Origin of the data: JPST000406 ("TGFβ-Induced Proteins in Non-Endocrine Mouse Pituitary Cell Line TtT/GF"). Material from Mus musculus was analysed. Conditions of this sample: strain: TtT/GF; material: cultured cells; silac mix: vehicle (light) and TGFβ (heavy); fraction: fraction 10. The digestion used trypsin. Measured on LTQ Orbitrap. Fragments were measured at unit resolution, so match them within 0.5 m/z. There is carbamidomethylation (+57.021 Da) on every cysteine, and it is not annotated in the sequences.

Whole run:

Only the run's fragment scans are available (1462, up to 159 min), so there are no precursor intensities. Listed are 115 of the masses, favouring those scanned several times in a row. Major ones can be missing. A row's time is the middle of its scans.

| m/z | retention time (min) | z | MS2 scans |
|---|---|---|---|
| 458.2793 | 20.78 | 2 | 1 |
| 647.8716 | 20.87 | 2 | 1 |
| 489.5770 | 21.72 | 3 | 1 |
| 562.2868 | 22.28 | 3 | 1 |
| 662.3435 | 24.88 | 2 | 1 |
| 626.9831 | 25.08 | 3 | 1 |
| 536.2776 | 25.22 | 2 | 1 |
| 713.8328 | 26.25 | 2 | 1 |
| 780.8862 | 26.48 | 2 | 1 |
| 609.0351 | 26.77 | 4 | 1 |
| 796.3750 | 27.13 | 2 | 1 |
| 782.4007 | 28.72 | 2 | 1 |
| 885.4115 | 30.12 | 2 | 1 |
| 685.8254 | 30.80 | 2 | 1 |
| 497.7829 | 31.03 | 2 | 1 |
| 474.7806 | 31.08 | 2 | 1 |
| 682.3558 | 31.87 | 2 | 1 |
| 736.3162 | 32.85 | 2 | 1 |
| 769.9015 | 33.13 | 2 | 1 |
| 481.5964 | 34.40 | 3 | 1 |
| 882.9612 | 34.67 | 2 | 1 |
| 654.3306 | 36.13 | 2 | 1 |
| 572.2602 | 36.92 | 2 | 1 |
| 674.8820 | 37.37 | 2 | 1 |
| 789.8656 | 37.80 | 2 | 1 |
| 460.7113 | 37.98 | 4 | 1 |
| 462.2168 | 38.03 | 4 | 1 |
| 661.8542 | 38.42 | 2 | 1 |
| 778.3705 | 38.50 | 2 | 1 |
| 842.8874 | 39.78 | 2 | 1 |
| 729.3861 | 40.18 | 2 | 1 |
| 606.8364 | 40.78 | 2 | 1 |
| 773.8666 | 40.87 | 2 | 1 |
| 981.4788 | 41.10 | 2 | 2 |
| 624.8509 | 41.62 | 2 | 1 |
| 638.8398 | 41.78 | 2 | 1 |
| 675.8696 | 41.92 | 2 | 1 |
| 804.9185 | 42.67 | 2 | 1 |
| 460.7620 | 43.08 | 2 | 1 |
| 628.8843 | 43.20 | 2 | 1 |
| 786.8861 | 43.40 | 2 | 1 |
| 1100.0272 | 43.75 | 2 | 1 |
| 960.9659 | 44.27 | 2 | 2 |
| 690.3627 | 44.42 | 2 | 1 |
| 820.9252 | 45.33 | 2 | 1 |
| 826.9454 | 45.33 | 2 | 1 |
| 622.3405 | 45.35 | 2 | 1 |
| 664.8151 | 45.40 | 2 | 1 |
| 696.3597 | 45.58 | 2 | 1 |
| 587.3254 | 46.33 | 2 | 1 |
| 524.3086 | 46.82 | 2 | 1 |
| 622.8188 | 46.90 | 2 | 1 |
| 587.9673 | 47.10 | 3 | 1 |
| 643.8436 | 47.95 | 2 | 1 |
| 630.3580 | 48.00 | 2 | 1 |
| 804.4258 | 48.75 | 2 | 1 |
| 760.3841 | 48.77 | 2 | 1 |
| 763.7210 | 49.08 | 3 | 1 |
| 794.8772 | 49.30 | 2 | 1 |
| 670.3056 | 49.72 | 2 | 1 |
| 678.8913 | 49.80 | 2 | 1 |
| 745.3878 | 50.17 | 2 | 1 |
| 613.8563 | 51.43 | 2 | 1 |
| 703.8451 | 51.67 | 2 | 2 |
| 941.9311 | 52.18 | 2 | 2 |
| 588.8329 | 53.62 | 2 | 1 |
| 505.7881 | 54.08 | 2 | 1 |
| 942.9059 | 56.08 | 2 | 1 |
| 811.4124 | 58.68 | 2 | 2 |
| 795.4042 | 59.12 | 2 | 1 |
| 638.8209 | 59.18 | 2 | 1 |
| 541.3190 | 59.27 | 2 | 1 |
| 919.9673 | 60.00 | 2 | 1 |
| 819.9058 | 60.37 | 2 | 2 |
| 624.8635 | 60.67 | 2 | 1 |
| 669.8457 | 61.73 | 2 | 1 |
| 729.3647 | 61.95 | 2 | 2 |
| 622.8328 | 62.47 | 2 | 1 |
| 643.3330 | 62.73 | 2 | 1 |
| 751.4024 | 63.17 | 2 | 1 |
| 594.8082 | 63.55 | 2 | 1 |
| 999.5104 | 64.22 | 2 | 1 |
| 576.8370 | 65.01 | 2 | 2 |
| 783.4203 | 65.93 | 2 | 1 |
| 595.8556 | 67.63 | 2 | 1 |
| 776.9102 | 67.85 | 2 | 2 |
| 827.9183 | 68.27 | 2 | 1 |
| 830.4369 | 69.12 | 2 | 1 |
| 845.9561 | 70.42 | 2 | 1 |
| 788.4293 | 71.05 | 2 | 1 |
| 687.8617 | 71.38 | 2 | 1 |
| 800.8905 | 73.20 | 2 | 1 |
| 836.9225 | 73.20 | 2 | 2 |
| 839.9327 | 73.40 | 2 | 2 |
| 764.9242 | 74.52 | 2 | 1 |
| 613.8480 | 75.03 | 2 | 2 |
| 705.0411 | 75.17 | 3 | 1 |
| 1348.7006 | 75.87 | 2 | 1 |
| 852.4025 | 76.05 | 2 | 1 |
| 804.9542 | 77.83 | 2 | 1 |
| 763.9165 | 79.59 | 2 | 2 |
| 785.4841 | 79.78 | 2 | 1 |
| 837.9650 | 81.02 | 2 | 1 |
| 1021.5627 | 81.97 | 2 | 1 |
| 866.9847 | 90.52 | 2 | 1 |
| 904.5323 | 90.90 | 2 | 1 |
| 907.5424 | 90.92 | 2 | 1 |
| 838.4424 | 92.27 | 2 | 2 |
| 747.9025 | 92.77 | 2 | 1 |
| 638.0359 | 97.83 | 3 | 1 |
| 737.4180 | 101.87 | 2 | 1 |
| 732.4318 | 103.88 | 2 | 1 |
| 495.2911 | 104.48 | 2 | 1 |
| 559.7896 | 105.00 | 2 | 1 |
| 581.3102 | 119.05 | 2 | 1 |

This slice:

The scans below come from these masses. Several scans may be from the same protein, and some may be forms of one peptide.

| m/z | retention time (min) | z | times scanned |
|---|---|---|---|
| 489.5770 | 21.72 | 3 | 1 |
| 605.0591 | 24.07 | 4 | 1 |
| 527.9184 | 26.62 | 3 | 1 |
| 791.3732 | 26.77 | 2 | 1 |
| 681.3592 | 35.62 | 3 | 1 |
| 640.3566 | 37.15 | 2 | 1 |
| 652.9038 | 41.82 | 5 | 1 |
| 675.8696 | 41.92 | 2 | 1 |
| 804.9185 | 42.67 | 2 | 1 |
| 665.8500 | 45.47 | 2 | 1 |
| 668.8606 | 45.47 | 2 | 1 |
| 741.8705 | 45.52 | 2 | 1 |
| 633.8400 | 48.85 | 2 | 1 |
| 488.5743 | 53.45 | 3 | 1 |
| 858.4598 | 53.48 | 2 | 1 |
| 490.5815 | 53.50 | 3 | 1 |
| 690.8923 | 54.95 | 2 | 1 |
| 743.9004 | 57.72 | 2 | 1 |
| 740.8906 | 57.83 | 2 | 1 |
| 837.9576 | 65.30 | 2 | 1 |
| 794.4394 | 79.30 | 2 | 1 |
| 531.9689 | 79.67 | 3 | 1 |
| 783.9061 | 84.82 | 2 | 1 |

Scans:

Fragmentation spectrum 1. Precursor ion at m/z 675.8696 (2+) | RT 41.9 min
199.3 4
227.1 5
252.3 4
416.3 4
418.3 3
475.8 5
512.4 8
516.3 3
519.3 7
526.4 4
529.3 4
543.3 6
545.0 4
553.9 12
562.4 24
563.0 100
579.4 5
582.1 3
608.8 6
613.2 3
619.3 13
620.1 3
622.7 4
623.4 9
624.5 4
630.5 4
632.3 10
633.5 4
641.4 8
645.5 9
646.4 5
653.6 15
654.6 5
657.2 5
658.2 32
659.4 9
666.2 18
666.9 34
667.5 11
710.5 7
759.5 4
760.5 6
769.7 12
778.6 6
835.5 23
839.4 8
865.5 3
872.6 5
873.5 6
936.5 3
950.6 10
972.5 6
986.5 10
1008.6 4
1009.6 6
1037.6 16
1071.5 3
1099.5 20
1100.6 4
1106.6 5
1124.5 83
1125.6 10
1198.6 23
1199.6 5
Candidate sequences:
1) LISSDGHEFIVK[+6.0201] [0.99]
Fragment assignments: a2 = 199.3; b2 = 227.1; y2 = 252.3; y7^2+ = 418.3; y8^2+ = 475.8; y4 = 512.4; b5 = 516.3; y9^2+ = 519.3; y10-H2O^2+ = 553.9; y10^2+ = 563.0; y11^2+ = 619.3; y5-H2O = 623.4; y5-H2O M+1 = 624.5; y5 = 641.4; precursor-H2O^2+ = 666.9; b7 = 710.5; y6-H2O = 760.5; y6 = 778.6; y7 = 835.5; b8 = 839.4; y8 = 950.6; b9 = 986.5; y9 = 1037.6; b10 = 1099.5; b10 M+1 = 1100.6; y10-H2O = 1106.6; y10 = 1124.5; y10 M+1 = 1125.6; b11 = 1198.6; b11 M+1 = 1199.6

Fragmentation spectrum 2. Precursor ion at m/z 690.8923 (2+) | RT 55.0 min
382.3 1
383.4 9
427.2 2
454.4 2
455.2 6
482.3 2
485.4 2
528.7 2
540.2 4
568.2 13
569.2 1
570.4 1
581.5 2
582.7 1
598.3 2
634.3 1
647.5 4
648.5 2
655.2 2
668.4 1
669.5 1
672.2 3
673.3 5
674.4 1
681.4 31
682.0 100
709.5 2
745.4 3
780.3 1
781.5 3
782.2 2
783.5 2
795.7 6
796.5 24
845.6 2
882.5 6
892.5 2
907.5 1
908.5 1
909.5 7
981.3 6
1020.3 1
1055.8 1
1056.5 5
Candidate sequences:
1) QPVFISQVVTEK[+6.0201] [0.99]
Fragment assignments: y3 = 383.4; b4-H2O = 454.4; b4-NH3 = 455.2; y4 = 482.3; b5-NH3 = 568.2; b5-NH3 M+1 = 569.2; y5 = 581.5; precursor-H2O^2+ = 682.0; b7-NH3 = 783.5; y7 = 796.5; b8-NH3 = 882.5; y8-NH3 = 892.5; y8 = 909.5; y9 = 1056.5

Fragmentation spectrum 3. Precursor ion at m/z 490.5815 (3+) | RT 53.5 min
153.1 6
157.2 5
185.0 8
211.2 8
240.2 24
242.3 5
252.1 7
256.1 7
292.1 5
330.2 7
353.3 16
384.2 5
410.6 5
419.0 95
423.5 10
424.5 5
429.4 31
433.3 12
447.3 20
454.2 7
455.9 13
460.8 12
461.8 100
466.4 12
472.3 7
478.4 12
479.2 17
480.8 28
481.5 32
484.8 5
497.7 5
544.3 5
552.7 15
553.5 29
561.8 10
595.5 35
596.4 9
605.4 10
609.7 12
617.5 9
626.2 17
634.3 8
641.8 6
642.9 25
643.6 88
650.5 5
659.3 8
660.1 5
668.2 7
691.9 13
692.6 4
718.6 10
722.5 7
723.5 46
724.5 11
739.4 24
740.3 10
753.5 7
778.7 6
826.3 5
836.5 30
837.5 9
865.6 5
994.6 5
Candidate sequences:
1) SPYQEFTDHLVK[+6.0201] [0.99]
Fragment assignments: y1 = 153.1; a2 = 157.2; b2 = 185.0; y6^3+ = 240.2; b3-H2O = 330.2; y10^3+ = 429.4; y7^2+ = 433.3; y11^3+ = 461.8; y8^2+ = 497.7; b9-H2O^2+ = 544.3; y9^2+ = 561.8; b5 = 605.4; b10^2+ = 609.7; y5 = 617.5; y10-H2O^2+ = 634.3; y10^2+ = 643.6; b11^2+ = 659.3; y11^2+ = 691.9; y6 = 718.6; y7 = 865.6; y8 = 994.6

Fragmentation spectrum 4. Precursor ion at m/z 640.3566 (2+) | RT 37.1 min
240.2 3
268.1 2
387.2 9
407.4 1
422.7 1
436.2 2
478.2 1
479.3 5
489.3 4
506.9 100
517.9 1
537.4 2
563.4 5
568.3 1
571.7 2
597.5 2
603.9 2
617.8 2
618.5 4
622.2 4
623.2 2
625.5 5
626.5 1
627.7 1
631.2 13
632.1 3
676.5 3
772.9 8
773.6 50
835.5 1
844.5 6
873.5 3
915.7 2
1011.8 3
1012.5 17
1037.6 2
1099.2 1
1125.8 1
Candidate sequences:
1) GPLPAAPPTAPER[+6.0201] [0.99]
Fragment assignments: a3 = 240.2; y7^2+ = 387.2; a6 = 479.3; b6-H2O = 489.3; y10^2+ = 506.9; y11^2+ = 563.4; precursor-H2O^2+ = 631.2; y6 = 676.5; y7 = 773.6; y8 = 844.5; b10 = 873.5; y9 = 915.7; y10 = 1012.5

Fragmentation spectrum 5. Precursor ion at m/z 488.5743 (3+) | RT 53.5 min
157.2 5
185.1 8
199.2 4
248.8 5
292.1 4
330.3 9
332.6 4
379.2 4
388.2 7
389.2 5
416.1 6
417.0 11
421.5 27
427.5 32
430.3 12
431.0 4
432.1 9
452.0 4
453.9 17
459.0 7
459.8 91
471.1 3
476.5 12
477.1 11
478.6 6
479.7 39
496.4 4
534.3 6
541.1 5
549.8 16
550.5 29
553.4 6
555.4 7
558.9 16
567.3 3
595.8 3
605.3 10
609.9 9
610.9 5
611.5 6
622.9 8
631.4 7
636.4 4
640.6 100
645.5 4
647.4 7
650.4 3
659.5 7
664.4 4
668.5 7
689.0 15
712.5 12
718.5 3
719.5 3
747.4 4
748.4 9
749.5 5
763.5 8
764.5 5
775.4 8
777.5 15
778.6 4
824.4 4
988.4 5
Relative to scan 3, this peptide measures about 6.02 Da lighter. The peaks in common include scan 3's b2, b5, b10^2+ and b11^2+. Shifted by that mass, divided by the ion's charge: scan 3's y5 to 611.5, y6 to 712.5, y7^2+ to 430.3, y8 to 988.4, y9^2+ to 558.9.
Candidate sequences:
1) SPYQEFTDHLVK [0.99]
Fragment assignments: a2 = 157.2; b2 = 185.1; b3-H2O or y8^3+ = 330.3; y7-H2O^2+ or y10-H2O^3+ = 421.5; b7^2+ or y10^3+ = 427.5; y7^2+ = 430.3; y11^3+ = 459.8; y4 = 496.4; y9-H2O^2+ = 549.8; b9^2+ = 553.4; y9^2+ = 558.9; b5 = 605.3; b10^2+ = 609.9; y5 = 611.5; y10^2+ = 640.6; b11^2+ = 659.5; y11^2+ = 689.0; y6 = 712.5; y8 = 988.4

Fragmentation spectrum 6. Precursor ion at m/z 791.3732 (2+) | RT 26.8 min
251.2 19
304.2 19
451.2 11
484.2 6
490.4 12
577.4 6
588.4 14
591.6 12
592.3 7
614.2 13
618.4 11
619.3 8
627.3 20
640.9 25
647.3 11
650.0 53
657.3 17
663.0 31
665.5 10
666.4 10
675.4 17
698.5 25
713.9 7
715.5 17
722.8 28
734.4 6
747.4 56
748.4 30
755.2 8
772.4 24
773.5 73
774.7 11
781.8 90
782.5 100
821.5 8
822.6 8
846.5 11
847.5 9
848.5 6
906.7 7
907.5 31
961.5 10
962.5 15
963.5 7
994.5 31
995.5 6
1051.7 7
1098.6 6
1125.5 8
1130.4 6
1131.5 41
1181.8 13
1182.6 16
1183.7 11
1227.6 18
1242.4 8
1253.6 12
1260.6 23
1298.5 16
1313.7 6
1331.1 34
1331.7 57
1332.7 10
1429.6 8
Candidate sequences:
1) HLAEHSPYYEAMK[+6.0201] [0.99]
Fragment assignments: b2 = 251.2; b3-H2O = 304.2; b4 = 451.2; y4 = 484.2; b5 = 588.4; y5 = 647.3; b11^2+ = 650.0; b6-H2O or y11-H2O^2+ = 657.3; y11^2+ = 666.4; b6 = 675.4; y12-H2O^2+ = 713.9; b12^2+ = 715.5; b7 = 772.4; precursor-H2O^2+ = 782.5; y7 = 907.5; y8 = 994.5; y8 M+1 = 995.5; b9 = 1098.6; y9 = 1131.5; b10 = 1227.6; y10 = 1260.6; y11-H2O = 1313.7; y11 = 1331.7; y11 M+1 = 1332.7; b12 = 1429.6

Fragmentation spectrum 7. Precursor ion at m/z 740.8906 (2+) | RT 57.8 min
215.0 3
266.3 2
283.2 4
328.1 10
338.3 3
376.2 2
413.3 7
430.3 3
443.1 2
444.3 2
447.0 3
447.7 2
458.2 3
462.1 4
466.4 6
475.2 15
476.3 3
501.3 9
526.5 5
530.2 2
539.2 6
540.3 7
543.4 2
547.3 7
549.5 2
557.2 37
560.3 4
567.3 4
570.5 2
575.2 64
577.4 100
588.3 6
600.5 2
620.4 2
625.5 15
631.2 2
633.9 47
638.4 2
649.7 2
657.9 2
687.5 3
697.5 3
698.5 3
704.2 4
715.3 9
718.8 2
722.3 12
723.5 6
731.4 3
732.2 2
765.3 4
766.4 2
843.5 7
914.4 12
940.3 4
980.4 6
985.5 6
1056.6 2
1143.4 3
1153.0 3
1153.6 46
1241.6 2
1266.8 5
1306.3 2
Candidate sequences:
1) TILPAAAQDVYYR [0.99]
Fragment assignments: b3 = 328.1; y2 = 338.3; y3 = 501.3; b6-H2O = 549.5; b6 = 567.3; y10^2+ = 577.4; y4 = 600.5; b7-H2O = 620.4; y11^2+ = 633.9; b7 = 638.4; y5-H2O = 697.5; y5 = 715.3; y6 = 843.5; y7 = 914.4; y8 = 985.5; y10 = 1153.6; y11 = 1266.8

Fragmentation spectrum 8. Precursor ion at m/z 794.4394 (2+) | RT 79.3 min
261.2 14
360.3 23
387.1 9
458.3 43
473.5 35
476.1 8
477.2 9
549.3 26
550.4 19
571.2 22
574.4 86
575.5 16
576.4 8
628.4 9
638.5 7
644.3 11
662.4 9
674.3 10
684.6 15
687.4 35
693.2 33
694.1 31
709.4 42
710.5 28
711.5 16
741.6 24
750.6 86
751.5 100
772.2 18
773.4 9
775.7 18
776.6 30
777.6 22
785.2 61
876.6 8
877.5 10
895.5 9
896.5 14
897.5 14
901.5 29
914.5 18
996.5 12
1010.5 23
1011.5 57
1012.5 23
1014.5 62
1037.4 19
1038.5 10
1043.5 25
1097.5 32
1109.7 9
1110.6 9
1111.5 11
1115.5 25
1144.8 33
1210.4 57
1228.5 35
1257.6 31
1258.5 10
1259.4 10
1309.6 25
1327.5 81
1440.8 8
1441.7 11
Candidate sequences:
1) VACITEQVLTLVNK [0.99]
Fragment assignments: y2 = 261.2; y3 = 360.3; y8^2+ = 458.3; y4 = 473.5; y5 = 574.4; y5 M+1 = 575.5; b6 = 674.3; y6 = 687.4; y12^2+ = 709.4; precursor-H2O^2+ = 785.2; y8-H2O = 896.5; b8 = 901.5; y8 = 914.5; b9-H2O = 996.5; b9 = 1014.5; y9 = 1043.5; b10-H2O = 1097.5; b10 = 1115.5; y10 = 1144.8; b11 = 1228.5; y11 = 1257.6; y11 M+1 = 1258.5; b12-H2O = 1309.6; b12 = 1327.5; b13 = 1441.7

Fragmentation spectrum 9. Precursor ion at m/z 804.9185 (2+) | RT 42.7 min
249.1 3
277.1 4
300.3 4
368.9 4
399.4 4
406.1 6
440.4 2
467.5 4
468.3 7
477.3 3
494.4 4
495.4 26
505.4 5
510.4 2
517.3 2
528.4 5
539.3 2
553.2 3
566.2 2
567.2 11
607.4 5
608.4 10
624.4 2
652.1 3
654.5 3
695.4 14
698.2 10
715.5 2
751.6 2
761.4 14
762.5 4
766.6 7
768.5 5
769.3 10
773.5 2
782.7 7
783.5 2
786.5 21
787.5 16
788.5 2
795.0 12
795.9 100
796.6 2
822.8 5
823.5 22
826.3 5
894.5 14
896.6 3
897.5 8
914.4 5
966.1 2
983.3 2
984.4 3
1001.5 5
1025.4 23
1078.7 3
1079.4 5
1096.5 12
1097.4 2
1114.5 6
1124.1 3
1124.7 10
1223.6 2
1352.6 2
Candidate sequences:
1) QQEVVMAGASLPASSK[+6.0201] [0.99]
Fragment assignments: b4-NH3 = 468.3; y5-H2O = 477.3; y5 = 495.4; b5-NH3 = 567.2; y6 = 608.4; y7 = 695.4; b6 = 715.5; y8 = 766.6; b7-H2O = 768.5; b7-NH3 = 769.3; b7 = 786.5; precursor-H2O^2+ = 795.9; y9 = 823.5; y10 = 894.5; b9-H2O = 896.6; b9-NH3 = 897.5; b9 = 914.4; b10 = 1001.5; b11-H2O = 1096.5; b11-H2O M+1 = 1097.4; b11 = 1114.5; y12 = 1124.7; y13 = 1223.6; b14-NH3 = 1352.6

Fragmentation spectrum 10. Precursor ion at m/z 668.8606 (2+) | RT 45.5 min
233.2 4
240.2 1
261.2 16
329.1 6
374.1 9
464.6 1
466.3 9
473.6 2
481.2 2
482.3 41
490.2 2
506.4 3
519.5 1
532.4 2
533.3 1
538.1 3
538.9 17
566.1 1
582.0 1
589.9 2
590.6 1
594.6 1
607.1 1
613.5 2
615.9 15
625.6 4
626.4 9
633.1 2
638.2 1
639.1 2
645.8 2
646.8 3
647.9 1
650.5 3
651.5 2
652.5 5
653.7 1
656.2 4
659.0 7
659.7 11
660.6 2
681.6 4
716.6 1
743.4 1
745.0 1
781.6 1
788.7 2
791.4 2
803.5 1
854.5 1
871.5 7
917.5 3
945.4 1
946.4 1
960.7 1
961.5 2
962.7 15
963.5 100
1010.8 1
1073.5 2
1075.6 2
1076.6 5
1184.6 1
Candidate sequences:
1) FLIPNASQPESK[+6.0201] [0.99]
Fragment assignments: a2 = 233.2; b2 = 261.2; b3 = 374.1; y4 = 466.3; y9^2+ = 482.3; y10^2+ = 538.9; b6 = 656.2; precursor-H2O^2+ = 659.7; b8 = 871.5; y9 = 963.5; y10 = 1076.6

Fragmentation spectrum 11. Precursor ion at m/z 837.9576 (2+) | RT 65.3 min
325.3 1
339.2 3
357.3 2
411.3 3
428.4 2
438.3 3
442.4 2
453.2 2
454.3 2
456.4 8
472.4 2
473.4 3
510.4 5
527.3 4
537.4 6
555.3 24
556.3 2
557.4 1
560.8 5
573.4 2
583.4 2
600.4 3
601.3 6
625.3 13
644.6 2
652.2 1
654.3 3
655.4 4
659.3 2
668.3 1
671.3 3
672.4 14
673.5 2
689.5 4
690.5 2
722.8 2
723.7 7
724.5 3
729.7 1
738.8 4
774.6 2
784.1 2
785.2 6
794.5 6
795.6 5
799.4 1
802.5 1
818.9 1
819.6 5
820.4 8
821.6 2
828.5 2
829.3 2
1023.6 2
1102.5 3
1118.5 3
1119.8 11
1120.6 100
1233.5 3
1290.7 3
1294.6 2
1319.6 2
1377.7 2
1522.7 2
Candidate sequences:
1) VVVSGLPPSGSWQDLK[+6.0201] [0.99]
Fragment assignments: a4 = 357.3; a6 = 527.3; b6-H2O = 537.4; b6 = 555.3; b6 M+1 = 556.3; y10^2+ = 560.8; y13^2+ = 689.5; y14^2+ = 738.8; y9 = 1023.6; y10-H2O = 1102.5; y10 = 1120.6; y11 = 1233.5; y12 = 1290.7; b13 = 1294.6; y13 = 1377.7; b15 = 1522.7

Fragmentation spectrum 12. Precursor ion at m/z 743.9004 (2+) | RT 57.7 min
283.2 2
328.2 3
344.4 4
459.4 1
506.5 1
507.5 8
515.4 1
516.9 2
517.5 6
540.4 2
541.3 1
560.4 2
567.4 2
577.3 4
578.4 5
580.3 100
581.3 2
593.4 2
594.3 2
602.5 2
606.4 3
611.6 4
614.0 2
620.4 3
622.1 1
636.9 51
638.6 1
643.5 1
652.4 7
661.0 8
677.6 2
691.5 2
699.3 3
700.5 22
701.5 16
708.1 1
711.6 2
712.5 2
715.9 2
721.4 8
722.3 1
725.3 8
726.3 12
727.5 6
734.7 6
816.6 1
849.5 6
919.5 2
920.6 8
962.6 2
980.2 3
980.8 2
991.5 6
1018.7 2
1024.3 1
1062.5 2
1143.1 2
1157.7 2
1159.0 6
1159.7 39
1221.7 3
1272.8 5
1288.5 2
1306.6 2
Against scan 7, the neutral mass is about 6.02 Da heavier. Shared peaks include that scan's b3 and b6. Moved by the same mass: that scan's y2 to 344.4, y3 to 507.5, y4 to 606.4, y5 to 721.4, y6 to 849.5.
Candidate sequences:
1) TILPAAAQDVYYR[+6.0201] [0.99]
Fragment assignments: b3 = 328.2; y2 = 344.4; y3 = 507.5; b6 = 567.4; y10^2+ = 580.3; y4 = 606.4; b7-H2O = 620.4; y11^2+ = 636.9; y5 = 721.4; y5 M+1 = 722.3; y6 = 849.5; y7 = 920.6; b10-H2O = 962.6; y8 = 991.5; y10 = 1159.7; y11 = 1272.8; b12 = 1306.6

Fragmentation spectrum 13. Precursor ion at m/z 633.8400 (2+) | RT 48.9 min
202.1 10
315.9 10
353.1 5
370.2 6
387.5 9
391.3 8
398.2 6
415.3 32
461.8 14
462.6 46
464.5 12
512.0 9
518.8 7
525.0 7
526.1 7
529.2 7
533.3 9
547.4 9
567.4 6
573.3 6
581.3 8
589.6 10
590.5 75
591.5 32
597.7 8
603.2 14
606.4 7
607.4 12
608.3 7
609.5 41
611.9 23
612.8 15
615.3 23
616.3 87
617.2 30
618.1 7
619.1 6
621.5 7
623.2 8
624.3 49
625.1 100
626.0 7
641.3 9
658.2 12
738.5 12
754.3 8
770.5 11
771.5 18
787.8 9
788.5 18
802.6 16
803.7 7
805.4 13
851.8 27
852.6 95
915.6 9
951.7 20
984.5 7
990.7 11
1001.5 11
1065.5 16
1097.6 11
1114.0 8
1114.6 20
Candidate sequences:
1) SNNVNEFPVLK[+6.0201] [0.99]
Fragment assignments: b2 = 202.1; b4-NH3 = 398.2; b4 = 415.3; y4 = 462.6; b5 = 529.2; y9^2+ = 533.3; y10^2+ = 590.5; y5 = 609.5; precursor-H2O^2+ = 625.1; b6-NH3 = 641.3; b6 = 658.2; y6 = 738.5; b7-NH3 = 788.5; b7 = 805.4; y7 = 852.6; y8 = 951.7; b9-NH3 = 984.5; b9 = 1001.5; b10-NH3 = 1097.6; b10 = 1114.6

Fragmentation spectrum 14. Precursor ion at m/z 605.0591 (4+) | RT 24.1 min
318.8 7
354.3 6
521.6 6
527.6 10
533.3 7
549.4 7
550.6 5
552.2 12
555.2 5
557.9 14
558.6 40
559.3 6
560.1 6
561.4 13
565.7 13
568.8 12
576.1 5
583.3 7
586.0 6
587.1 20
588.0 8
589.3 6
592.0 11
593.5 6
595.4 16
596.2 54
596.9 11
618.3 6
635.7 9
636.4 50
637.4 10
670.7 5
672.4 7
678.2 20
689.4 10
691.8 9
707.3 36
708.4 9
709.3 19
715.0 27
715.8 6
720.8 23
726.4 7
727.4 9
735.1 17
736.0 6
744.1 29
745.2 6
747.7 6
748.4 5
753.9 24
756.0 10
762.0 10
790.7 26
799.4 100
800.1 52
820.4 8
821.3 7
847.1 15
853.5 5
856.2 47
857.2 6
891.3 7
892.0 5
Candidate sequences:
1) GTVQTEEK[+6.0201]PR[+6.0201]EDSQLASMQHK[+6.0201] [0.99]
Fragment assignments: y4 = 549.4; y14^3+ = 558.6; y5-H2O = 618.3; y5 = 636.4; y5 M+1 = 637.4; y17^3+ = 678.2; y6-H2O = 689.4; b12^2+ = 691.8; y6 = 707.3; y6 M+1 = 708.4; b7-H2O = 727.4; y19^3+ = 753.9; b20^3+ = 756.0; b14^2+ = 799.4; y7 = 820.4; b15-H2O^2+ = 847.1; b15^2+ = 856.2

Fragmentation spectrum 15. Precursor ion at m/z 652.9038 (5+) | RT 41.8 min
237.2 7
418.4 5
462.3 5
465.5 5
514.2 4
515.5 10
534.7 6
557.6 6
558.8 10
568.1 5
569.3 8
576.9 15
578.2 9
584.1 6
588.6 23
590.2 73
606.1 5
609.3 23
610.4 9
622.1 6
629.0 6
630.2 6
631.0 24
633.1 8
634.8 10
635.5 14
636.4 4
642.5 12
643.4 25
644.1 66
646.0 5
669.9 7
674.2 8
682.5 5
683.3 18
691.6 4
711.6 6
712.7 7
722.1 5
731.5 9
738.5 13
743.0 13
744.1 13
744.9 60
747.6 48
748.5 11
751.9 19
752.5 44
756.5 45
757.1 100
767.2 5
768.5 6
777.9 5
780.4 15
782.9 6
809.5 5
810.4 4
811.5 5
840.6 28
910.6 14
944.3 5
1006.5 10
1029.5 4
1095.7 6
Candidate sequences:
1) VHHGTPLSEAPHDDAHGNFQYDHEAFLGR[+6.0201] [0.99]
Fragment assignments: b2 = 237.2; y7^2+ = 418.4; b5-H2O = 514.2; b10^2+ = 515.5; y5 = 569.3; y15^3+ = 590.2; b19^3+ = 674.2; b14-H2O^2+ = 738.5; y19^3+ = 744.9; b14^2+ = 747.6; y12^2+ = 751.9; y13^2+ = 780.4; b15^2+ = 782.9; y22^3+ or y14-NH3^2+ = 840.6; y24^3+ = 910.6; b10 = 1029.5

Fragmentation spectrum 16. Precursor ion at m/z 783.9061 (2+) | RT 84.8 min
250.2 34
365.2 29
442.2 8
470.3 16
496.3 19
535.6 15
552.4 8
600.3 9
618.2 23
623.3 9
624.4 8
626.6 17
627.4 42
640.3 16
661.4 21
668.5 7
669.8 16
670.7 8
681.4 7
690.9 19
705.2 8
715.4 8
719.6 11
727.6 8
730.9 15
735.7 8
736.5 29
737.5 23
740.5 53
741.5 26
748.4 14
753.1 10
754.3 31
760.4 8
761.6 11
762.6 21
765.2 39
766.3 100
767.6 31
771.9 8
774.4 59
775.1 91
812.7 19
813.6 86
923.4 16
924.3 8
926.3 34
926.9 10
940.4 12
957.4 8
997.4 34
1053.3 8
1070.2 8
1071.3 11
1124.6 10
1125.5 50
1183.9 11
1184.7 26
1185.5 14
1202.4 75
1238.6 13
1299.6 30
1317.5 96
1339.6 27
Candidate sequences:
1) INTLQAIWMMDPK[+6.0201] [0.99]
Fragment assignments: y2 = 250.2; y3 = 365.2; b4 = 442.2; y4 = 496.3; b5-H2O = 552.4; b6-H2O = 623.3; y5 = 627.4; y12^2+ = 727.6; b7 = 754.3; precursor-H2O^2+ = 775.1; y6 = 813.6; b8-NH3 = 923.4; b8-NH3 M+1 = 924.3; y7 = 926.3; b8 = 940.4; y8 = 997.4; b9-H2O = 1053.3; b9 = 1071.3; y9 = 1125.5; b10-H2O = 1184.7; b10 = 1202.4; y10 = 1238.6; b11-H2O = 1299.6; b11 = 1317.5; y11 = 1339.6

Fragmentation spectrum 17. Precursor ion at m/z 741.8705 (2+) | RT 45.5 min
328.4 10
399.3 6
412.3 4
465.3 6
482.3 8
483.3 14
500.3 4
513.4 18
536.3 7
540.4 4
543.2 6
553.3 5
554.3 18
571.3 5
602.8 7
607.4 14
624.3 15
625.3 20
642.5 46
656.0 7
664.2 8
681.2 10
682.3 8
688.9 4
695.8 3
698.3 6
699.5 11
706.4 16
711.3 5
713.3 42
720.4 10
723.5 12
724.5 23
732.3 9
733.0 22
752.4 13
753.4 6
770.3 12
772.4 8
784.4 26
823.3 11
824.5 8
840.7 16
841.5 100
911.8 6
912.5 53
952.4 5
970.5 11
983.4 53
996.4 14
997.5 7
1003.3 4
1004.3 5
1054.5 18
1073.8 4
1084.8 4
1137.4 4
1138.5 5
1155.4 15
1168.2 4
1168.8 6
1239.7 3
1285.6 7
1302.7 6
Candidate sequences:
1) TAAANAAAGAAENAFR[+6.0201] [0.99]
Fragment assignments: y2 = 328.4; y3 = 399.3; b5-NH3 = 412.3; b6-H2O = 482.3; b6-NH3 = 483.3; b6 = 500.3; y4 = 513.4; a7 = 543.2; b7-H2O = 553.3; b7-NH3 = 554.3; b7 = 571.3; b8-H2O or y5-H2O = 624.3; b8-NH3 or y5-NH3 = 625.3; y5 or b8 = 642.5; y14^2+ = 656.0; b9-H2O = 681.2; b9 = 699.5; y6 = 713.3; precursor-H2O^2+ = 733.0; b10-H2O = 752.4; b10 = 770.3; y7 = 784.4; b11-H2O or y8-H2O = 823.3; y8 = 841.5; y9 = 912.5; b12-H2O = 952.4; b12 = 970.5; y10 = 983.4; y11 = 1054.5; b14-NH3 = 1138.5; b14 = 1155.4; y13 = 1239.7; b15-NH3 = 1285.6; b15 = 1302.7

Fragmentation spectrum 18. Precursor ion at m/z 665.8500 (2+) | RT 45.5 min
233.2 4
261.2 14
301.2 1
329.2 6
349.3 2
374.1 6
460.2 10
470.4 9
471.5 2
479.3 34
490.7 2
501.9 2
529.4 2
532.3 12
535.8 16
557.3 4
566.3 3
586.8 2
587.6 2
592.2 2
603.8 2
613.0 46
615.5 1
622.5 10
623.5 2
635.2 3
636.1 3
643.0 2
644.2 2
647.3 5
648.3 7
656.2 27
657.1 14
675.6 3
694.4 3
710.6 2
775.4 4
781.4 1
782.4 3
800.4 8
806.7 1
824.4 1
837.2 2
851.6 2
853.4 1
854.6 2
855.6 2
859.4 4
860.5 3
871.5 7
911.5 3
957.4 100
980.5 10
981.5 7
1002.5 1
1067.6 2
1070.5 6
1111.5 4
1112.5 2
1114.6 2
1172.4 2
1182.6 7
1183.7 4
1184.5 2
Compared with scan 10, the neutral mass is about 6.02 Da lighter. Recurring here: scan 10's b2, b6 and b8. Moved by the same mass, divided by the ion's charge: that scan's y4 to 460.2, y9 to 957.4, y9^2+ to 479.3, y10 to 1070.5, y10^2+ to 535.8.
Candidate sequences:
1) FLIPNASQPESK [0.99]
Fragment assignments: a2 = 233.2; b2 = 261.2; y4 = 460.2; y9-H2O^2+ = 470.4; y9^2+ = 479.3; y10^2+ = 535.8; a5 = 557.3; b6 = 656.2; b8-NH3 = 854.6; b8 = 871.5; y9 = 957.4; y10 = 1070.5

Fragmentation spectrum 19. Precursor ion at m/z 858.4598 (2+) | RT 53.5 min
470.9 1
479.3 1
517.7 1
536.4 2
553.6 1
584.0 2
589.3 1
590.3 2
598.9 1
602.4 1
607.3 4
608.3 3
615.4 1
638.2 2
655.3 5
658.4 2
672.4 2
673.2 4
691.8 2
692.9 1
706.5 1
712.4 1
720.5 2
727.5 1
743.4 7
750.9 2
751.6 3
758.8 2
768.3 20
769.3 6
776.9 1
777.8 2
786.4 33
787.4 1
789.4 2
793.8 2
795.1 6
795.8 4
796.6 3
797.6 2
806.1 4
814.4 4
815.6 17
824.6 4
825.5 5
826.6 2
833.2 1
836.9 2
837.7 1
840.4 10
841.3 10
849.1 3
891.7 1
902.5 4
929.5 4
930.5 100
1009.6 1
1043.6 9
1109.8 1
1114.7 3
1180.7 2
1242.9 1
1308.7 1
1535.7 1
Candidate sequences:
1) TLMQQALPPEAQQVR[+6.0201] [0.99]
Fragment assignments: y5 = 607.3; b6-H2O = 655.3; b6 = 673.2; y13^2+ = 751.6; b7-H2O = 768.3; b7 = 786.4; b7 M+1 = 787.4; y7-H2O = 815.6; y8 = 930.5; y9 = 1043.6; y10 = 1114.7; b11 = 1180.7

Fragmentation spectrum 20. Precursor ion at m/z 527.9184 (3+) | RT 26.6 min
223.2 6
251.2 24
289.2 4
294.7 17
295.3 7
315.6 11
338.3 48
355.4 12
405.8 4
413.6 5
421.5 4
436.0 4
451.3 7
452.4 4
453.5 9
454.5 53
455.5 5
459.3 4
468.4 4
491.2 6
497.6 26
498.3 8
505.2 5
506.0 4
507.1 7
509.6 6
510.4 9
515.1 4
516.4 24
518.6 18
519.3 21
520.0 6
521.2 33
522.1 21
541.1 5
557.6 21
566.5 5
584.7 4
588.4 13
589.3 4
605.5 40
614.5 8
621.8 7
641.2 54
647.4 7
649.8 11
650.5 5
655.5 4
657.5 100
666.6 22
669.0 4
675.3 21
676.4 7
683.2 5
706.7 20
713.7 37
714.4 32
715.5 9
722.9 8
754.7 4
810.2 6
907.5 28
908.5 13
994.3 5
The same neutral mass as scan 6, in a different charge state and at about the same time. The peaks in common include that scan's b2, b4, b5, b6, b11^2+, y5, y7 and y11^2+.
Candidate sequences:
1) HLAEHSPYYEAMK[+6.0201] [0.99]
Fragment assignments: a2 = 223.2; b2 = 251.2; b5^2+ = 294.7; b6^2+ = 338.3; y3 = 355.4; y6^2+ = 405.8; b4 = 451.3; y7^2+ = 454.5; b8^2+ = 468.4; y8^2+ = 497.6; y9^2+ = 566.5; b5 = 588.4; b5 M+1 = 589.3; b10-H2O^2+ = 605.5; b10^2+ = 614.5; y5 = 647.4; b11^2+ = 649.8; y11^2+ = 666.6; b6 = 675.3; b6 M+1 = 676.4; b12-H2O^2+ = 706.7; y12^2+ = 722.9; y7 = 907.5; y7 M+1 = 908.5

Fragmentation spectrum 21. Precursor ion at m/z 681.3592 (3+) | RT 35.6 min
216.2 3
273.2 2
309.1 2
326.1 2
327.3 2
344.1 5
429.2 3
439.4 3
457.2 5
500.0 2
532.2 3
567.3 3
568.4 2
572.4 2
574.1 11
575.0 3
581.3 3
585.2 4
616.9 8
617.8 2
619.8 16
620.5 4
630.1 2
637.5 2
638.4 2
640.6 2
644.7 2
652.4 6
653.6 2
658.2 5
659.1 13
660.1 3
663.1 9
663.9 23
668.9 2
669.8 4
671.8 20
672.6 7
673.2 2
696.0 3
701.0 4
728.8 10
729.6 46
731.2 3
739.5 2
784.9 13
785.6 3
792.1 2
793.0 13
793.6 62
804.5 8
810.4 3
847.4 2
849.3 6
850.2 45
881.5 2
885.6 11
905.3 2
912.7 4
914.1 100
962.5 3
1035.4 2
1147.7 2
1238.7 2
Candidate sequences:
1) SQGAIQGR[+6.0201]PPYAASAEEVAK[+6.0201] [0.99]
Fragment assignments: b2 = 216.2; b3 = 273.2; b4-H2O = 326.1; b4 = 344.1; b5 = 457.2; b10^2+ = 500.0; b6 = 585.2; b12^2+ = 616.9; y12^2+ = 619.8; b14^2+ = 696.0; y13^2+ = 701.0; y14^2+ = 729.6; y7 = 739.5; y15-H2O^2+ or y15-NH3^2+ = 784.9; y15^2+ = 793.6; b8 = 804.5; y8 = 810.4; y16^2+ = 850.2; y9 = 881.5; y17^2+ = 885.6; y18^2+ = 914.1; y12 = 1238.7

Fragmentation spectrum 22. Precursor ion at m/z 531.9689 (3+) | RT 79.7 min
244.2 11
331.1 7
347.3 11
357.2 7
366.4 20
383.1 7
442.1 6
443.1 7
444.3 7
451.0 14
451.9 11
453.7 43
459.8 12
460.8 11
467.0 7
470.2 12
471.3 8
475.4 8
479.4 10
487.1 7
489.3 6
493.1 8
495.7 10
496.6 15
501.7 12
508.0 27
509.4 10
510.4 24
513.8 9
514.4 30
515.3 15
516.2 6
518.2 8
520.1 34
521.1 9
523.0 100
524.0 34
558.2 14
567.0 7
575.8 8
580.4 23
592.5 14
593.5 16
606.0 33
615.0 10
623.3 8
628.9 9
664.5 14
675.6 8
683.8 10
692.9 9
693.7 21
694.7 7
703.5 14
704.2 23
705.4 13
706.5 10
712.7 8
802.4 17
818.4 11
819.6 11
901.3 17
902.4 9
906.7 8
Against scan 8, this peptide measures about 6.02 Da heavier. Recurring here: scan 8's b8. Shifted by that mass: that scan's y3 to 366.4, y4 to 479.4, y5 to 580.4, y6 to 693.7.
Candidate sequences:
1) VACITEQVLTLVNK[+6.0201] [0.99]
Fragment assignments: b3 = 331.1; y6^2+ = 347.3; y3 = 366.4; y4 = 479.4; b9^2+ = 508.0; b10^2+ = 558.2; y10-H2O^2+ = 567.0; y10^2+ = 575.8; y5 = 580.4; b11-H2O^2+ = 606.0; b11^2+ = 615.0; b12^2+ = 664.5; y6-H2O = 675.6; y6 = 693.7; y6 M+1 = 694.7; b7 = 802.4; b8 = 901.3; b8 M+1 = 902.4

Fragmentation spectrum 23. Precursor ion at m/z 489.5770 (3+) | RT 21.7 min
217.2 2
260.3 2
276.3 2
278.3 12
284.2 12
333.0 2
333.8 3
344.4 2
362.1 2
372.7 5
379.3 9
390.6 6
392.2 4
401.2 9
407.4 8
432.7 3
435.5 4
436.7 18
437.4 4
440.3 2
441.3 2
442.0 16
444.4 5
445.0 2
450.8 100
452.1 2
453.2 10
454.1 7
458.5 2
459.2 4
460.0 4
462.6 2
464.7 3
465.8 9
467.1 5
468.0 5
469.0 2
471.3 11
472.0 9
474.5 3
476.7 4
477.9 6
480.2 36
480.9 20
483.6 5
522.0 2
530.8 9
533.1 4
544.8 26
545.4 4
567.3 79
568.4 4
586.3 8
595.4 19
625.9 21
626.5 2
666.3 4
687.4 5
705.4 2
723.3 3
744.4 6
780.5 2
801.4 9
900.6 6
Candidate sequences:
1) SER[+6.0201]PGPGGGVCEPR[+6.0201] [0.99]
Fragment assignments: b2 = 217.2; y2 = 278.3; y4^2+ = 284.2; y5^2+ = 333.8; b8^2+ = 372.7; b3 = 379.3; b9^2+ = 401.2; y3 = 407.4; b10-H2O^2+ = 442.0; b10^2+ = 450.8; b11^2+ = 530.8; y11^2+ = 544.8; y4 = 567.3; y4 M+1 = 568.4; b12-H2O^2+ = 586.3; b12^2+ = 595.4; y12^2+ = 625.9; y5 = 666.3; b7 = 687.4; b8 = 744.4; y7 = 780.5; b9 = 801.4; b10 = 900.6

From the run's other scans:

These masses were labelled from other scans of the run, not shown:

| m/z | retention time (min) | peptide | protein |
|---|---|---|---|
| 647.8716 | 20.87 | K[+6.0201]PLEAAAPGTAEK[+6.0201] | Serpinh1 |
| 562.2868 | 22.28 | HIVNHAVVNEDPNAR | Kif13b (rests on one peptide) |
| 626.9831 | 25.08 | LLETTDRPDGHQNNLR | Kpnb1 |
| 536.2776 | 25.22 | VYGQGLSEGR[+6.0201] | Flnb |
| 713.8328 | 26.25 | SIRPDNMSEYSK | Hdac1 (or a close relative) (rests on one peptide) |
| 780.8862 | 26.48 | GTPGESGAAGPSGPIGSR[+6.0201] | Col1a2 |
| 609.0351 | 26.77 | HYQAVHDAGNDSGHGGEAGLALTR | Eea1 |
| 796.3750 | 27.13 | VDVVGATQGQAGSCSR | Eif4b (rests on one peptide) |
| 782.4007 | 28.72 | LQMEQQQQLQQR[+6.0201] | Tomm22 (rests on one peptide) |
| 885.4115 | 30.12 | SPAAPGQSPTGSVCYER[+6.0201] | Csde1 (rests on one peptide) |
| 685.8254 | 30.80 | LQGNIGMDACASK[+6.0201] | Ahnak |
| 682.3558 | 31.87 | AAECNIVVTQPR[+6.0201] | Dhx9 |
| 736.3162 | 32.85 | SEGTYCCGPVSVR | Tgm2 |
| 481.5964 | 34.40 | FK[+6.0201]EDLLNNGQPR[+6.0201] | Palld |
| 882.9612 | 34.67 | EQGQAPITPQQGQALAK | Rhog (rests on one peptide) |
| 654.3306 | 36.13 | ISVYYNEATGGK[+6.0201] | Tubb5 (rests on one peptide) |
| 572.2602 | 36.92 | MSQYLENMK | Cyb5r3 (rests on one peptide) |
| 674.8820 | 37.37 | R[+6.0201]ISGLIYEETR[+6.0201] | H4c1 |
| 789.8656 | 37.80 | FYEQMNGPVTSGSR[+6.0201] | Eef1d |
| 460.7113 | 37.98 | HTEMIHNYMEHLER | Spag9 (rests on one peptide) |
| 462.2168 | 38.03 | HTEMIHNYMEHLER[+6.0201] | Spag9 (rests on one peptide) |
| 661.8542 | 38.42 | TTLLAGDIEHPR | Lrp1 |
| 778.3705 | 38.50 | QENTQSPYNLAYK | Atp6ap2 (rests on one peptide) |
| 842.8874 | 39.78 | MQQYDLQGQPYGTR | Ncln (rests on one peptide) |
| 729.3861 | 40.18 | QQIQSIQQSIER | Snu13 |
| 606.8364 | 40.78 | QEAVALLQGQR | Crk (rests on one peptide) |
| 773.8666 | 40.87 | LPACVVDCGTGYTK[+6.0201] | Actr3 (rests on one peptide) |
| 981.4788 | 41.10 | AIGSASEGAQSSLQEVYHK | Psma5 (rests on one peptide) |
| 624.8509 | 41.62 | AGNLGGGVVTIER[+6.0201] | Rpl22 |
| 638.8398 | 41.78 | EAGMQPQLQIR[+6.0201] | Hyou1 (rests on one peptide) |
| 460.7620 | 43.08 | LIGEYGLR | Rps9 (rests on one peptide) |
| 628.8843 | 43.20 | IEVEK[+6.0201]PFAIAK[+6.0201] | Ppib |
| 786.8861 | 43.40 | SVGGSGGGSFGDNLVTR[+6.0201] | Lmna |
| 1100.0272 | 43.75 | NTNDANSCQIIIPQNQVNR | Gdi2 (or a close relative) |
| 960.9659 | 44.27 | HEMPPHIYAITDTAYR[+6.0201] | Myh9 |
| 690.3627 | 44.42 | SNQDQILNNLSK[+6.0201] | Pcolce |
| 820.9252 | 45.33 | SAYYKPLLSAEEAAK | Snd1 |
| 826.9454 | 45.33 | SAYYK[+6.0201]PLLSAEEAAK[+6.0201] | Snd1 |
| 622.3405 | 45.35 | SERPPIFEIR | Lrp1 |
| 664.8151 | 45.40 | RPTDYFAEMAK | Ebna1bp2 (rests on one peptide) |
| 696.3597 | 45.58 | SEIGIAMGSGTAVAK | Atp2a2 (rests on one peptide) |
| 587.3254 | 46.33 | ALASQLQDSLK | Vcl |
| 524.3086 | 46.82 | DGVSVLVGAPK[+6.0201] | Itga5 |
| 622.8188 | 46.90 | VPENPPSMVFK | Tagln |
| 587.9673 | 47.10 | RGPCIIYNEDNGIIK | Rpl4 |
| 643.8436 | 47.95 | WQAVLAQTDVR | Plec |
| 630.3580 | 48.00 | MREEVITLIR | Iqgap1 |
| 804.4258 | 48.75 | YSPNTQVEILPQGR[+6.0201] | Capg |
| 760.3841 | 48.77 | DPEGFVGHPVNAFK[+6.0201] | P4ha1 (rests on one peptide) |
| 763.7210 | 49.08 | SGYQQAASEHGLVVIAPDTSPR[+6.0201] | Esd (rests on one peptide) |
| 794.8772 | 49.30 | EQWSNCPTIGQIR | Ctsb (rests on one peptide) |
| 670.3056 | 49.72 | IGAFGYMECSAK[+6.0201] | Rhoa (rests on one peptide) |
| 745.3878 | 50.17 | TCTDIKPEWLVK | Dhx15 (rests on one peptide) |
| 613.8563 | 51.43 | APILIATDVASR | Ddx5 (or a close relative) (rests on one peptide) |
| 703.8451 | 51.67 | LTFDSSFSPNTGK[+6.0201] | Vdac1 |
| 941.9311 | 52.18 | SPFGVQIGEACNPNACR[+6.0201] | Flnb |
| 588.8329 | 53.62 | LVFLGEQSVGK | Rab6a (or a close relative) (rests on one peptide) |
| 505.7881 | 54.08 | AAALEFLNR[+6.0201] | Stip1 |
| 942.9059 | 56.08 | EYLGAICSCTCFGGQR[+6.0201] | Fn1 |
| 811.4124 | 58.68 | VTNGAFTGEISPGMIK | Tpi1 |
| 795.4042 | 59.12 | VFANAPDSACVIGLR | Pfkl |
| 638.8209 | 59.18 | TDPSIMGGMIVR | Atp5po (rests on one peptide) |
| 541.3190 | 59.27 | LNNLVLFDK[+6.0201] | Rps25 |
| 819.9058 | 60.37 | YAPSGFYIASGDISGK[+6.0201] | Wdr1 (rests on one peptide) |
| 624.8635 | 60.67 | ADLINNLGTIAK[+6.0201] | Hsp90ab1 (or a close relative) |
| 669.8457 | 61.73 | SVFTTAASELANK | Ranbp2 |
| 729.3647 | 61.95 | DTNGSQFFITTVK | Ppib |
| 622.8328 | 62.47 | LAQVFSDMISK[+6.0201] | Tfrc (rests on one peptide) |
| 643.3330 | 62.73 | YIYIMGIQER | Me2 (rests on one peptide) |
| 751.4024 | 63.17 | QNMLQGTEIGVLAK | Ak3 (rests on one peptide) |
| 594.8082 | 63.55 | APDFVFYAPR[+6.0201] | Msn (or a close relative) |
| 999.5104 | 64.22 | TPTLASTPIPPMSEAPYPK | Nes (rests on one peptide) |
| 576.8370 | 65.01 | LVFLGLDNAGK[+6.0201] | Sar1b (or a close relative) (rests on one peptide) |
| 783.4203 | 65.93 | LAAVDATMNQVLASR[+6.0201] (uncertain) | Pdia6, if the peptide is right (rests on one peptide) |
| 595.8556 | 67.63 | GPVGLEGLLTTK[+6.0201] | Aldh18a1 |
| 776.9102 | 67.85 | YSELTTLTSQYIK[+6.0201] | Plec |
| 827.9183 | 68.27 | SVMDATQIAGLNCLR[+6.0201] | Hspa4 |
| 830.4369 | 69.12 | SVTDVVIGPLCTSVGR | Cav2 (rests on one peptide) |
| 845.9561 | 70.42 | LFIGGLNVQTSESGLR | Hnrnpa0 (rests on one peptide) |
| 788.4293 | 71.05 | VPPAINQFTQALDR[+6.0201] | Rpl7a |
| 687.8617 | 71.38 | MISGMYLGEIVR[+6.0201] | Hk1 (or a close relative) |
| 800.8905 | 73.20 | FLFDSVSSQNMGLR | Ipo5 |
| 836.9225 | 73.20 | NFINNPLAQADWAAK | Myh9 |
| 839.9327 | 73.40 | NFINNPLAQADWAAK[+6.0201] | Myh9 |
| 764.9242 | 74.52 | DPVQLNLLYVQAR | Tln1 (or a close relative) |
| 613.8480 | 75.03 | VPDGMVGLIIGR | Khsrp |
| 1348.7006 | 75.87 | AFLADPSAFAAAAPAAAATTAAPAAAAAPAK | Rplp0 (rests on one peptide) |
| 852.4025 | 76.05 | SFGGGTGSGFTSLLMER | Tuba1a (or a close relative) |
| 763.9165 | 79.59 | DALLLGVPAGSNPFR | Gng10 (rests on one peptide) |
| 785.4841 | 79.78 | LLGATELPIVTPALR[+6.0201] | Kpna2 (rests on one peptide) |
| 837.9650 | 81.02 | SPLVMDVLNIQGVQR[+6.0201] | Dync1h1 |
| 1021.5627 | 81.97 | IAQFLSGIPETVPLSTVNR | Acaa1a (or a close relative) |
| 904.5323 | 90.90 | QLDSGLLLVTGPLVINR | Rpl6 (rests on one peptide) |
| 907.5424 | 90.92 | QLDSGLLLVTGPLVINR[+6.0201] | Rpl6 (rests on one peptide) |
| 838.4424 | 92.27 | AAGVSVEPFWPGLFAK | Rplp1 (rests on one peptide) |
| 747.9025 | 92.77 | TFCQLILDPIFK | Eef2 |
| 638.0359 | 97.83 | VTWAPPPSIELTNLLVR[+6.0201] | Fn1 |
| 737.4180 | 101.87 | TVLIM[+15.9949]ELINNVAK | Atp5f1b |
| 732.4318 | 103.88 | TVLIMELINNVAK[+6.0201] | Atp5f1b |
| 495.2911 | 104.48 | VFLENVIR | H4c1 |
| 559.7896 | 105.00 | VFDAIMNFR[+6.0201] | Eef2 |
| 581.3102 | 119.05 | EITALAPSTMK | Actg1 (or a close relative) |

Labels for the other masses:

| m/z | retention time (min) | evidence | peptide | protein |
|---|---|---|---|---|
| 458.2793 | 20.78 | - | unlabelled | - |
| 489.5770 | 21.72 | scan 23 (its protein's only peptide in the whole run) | SER[+6.0201]PGPGGGVCEPR[+6.0201] | Crlf1 (rests on one peptide) |
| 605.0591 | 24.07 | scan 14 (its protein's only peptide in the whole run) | GTVQTEEK[+6.0201]PR[+6.0201]EDSQLASMQHK[+6.0201] | Map4 (rests on one peptide) |
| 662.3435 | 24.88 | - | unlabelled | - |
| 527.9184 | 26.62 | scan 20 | HLAEHSPYYEAMK[+6.0201] | Trap1 |
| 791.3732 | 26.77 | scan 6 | HLAEHSPYYEAMK[+6.0201] | Trap1 |
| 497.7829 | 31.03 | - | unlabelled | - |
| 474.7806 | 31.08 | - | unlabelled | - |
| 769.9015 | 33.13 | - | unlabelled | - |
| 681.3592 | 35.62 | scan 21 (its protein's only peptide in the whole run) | SQGAIQGR[+6.0201]PPYAASAEEVAK[+6.0201] | FAM120A (rests on one peptide) |
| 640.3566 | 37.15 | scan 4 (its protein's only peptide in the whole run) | GPLPAAPPTAPER[+6.0201] | Rtn4 (rests on one peptide) |
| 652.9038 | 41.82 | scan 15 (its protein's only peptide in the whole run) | VHHGTPLSEAPHDDAHGNFQYDHEAFLGR[+6.0201] | Rcn3 (rests on one peptide) |
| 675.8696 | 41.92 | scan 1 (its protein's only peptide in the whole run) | LISSDGHEFIVK[+6.0201] | Eloc (rests on one peptide) |
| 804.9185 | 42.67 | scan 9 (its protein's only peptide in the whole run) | QQEVVMAGASLPASSK[+6.0201] | Acbd3 (rests on one peptide) |
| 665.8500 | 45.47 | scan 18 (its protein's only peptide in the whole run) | FLIPNASQPESK | Ywhaz (rests on one peptide) |
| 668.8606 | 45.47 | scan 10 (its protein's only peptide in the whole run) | FLIPNASQPESK[+6.0201] | Ywhaz (rests on one peptide) |
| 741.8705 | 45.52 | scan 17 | TAAANAAAGAAENAFR[+6.0201] | Scamp3 |
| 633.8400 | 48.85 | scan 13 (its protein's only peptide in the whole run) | SNNVNEFPVLK[+6.0201] | Cse1l (rests on one peptide) |
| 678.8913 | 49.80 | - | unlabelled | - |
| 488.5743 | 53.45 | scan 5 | SPYQEFTDHLVK | Rps2 |
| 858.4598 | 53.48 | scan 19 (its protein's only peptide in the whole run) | TLMQQALPPEAQQVR[+6.0201] | Gga1 (rests on one peptide) |
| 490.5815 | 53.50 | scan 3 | SPYQEFTDHLVK[+6.0201] | Rps2 |
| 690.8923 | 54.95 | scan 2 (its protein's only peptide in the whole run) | QPVFISQVVTEK[+6.0201] | Sec31a (rests on one peptide) |
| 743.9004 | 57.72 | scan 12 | TILPAAAQDVYYR[+6.0201] | Rpn1 |
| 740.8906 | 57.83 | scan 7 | TILPAAAQDVYYR | Rpn1 |
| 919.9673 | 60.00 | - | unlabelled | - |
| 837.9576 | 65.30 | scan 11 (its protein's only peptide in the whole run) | VVVSGLPPSGSWQDLK[+6.0201] | Srsf1 (rests on one peptide) |
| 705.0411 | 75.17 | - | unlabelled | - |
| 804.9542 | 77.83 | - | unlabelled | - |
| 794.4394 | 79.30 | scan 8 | VACITEQVLTLVNK | Rpn1 |
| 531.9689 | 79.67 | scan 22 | VACITEQVLTLVNK[+6.0201] | Rpn1 |
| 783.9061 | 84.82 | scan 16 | INTLQAIWMMDPK[+6.0201] | Trap1 |
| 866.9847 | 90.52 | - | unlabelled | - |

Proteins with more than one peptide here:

- Scans 6, 16 and 20: 2 peptides of Heat shock protein 75 kDa, mitochondrial (Trap1, Q9CQN1). These scans cover residues 294-306 and 508-520 of its 706 residues.
- Scans 7, 8, 12 and 22: 2 peptides of Dolichyl-diphosphooligosaccharide--protein glycosyltransferase subunit 1 (Rpn1, Q91YQ5). These scans cover residues 283-295 and 476-489 of its 608 residues.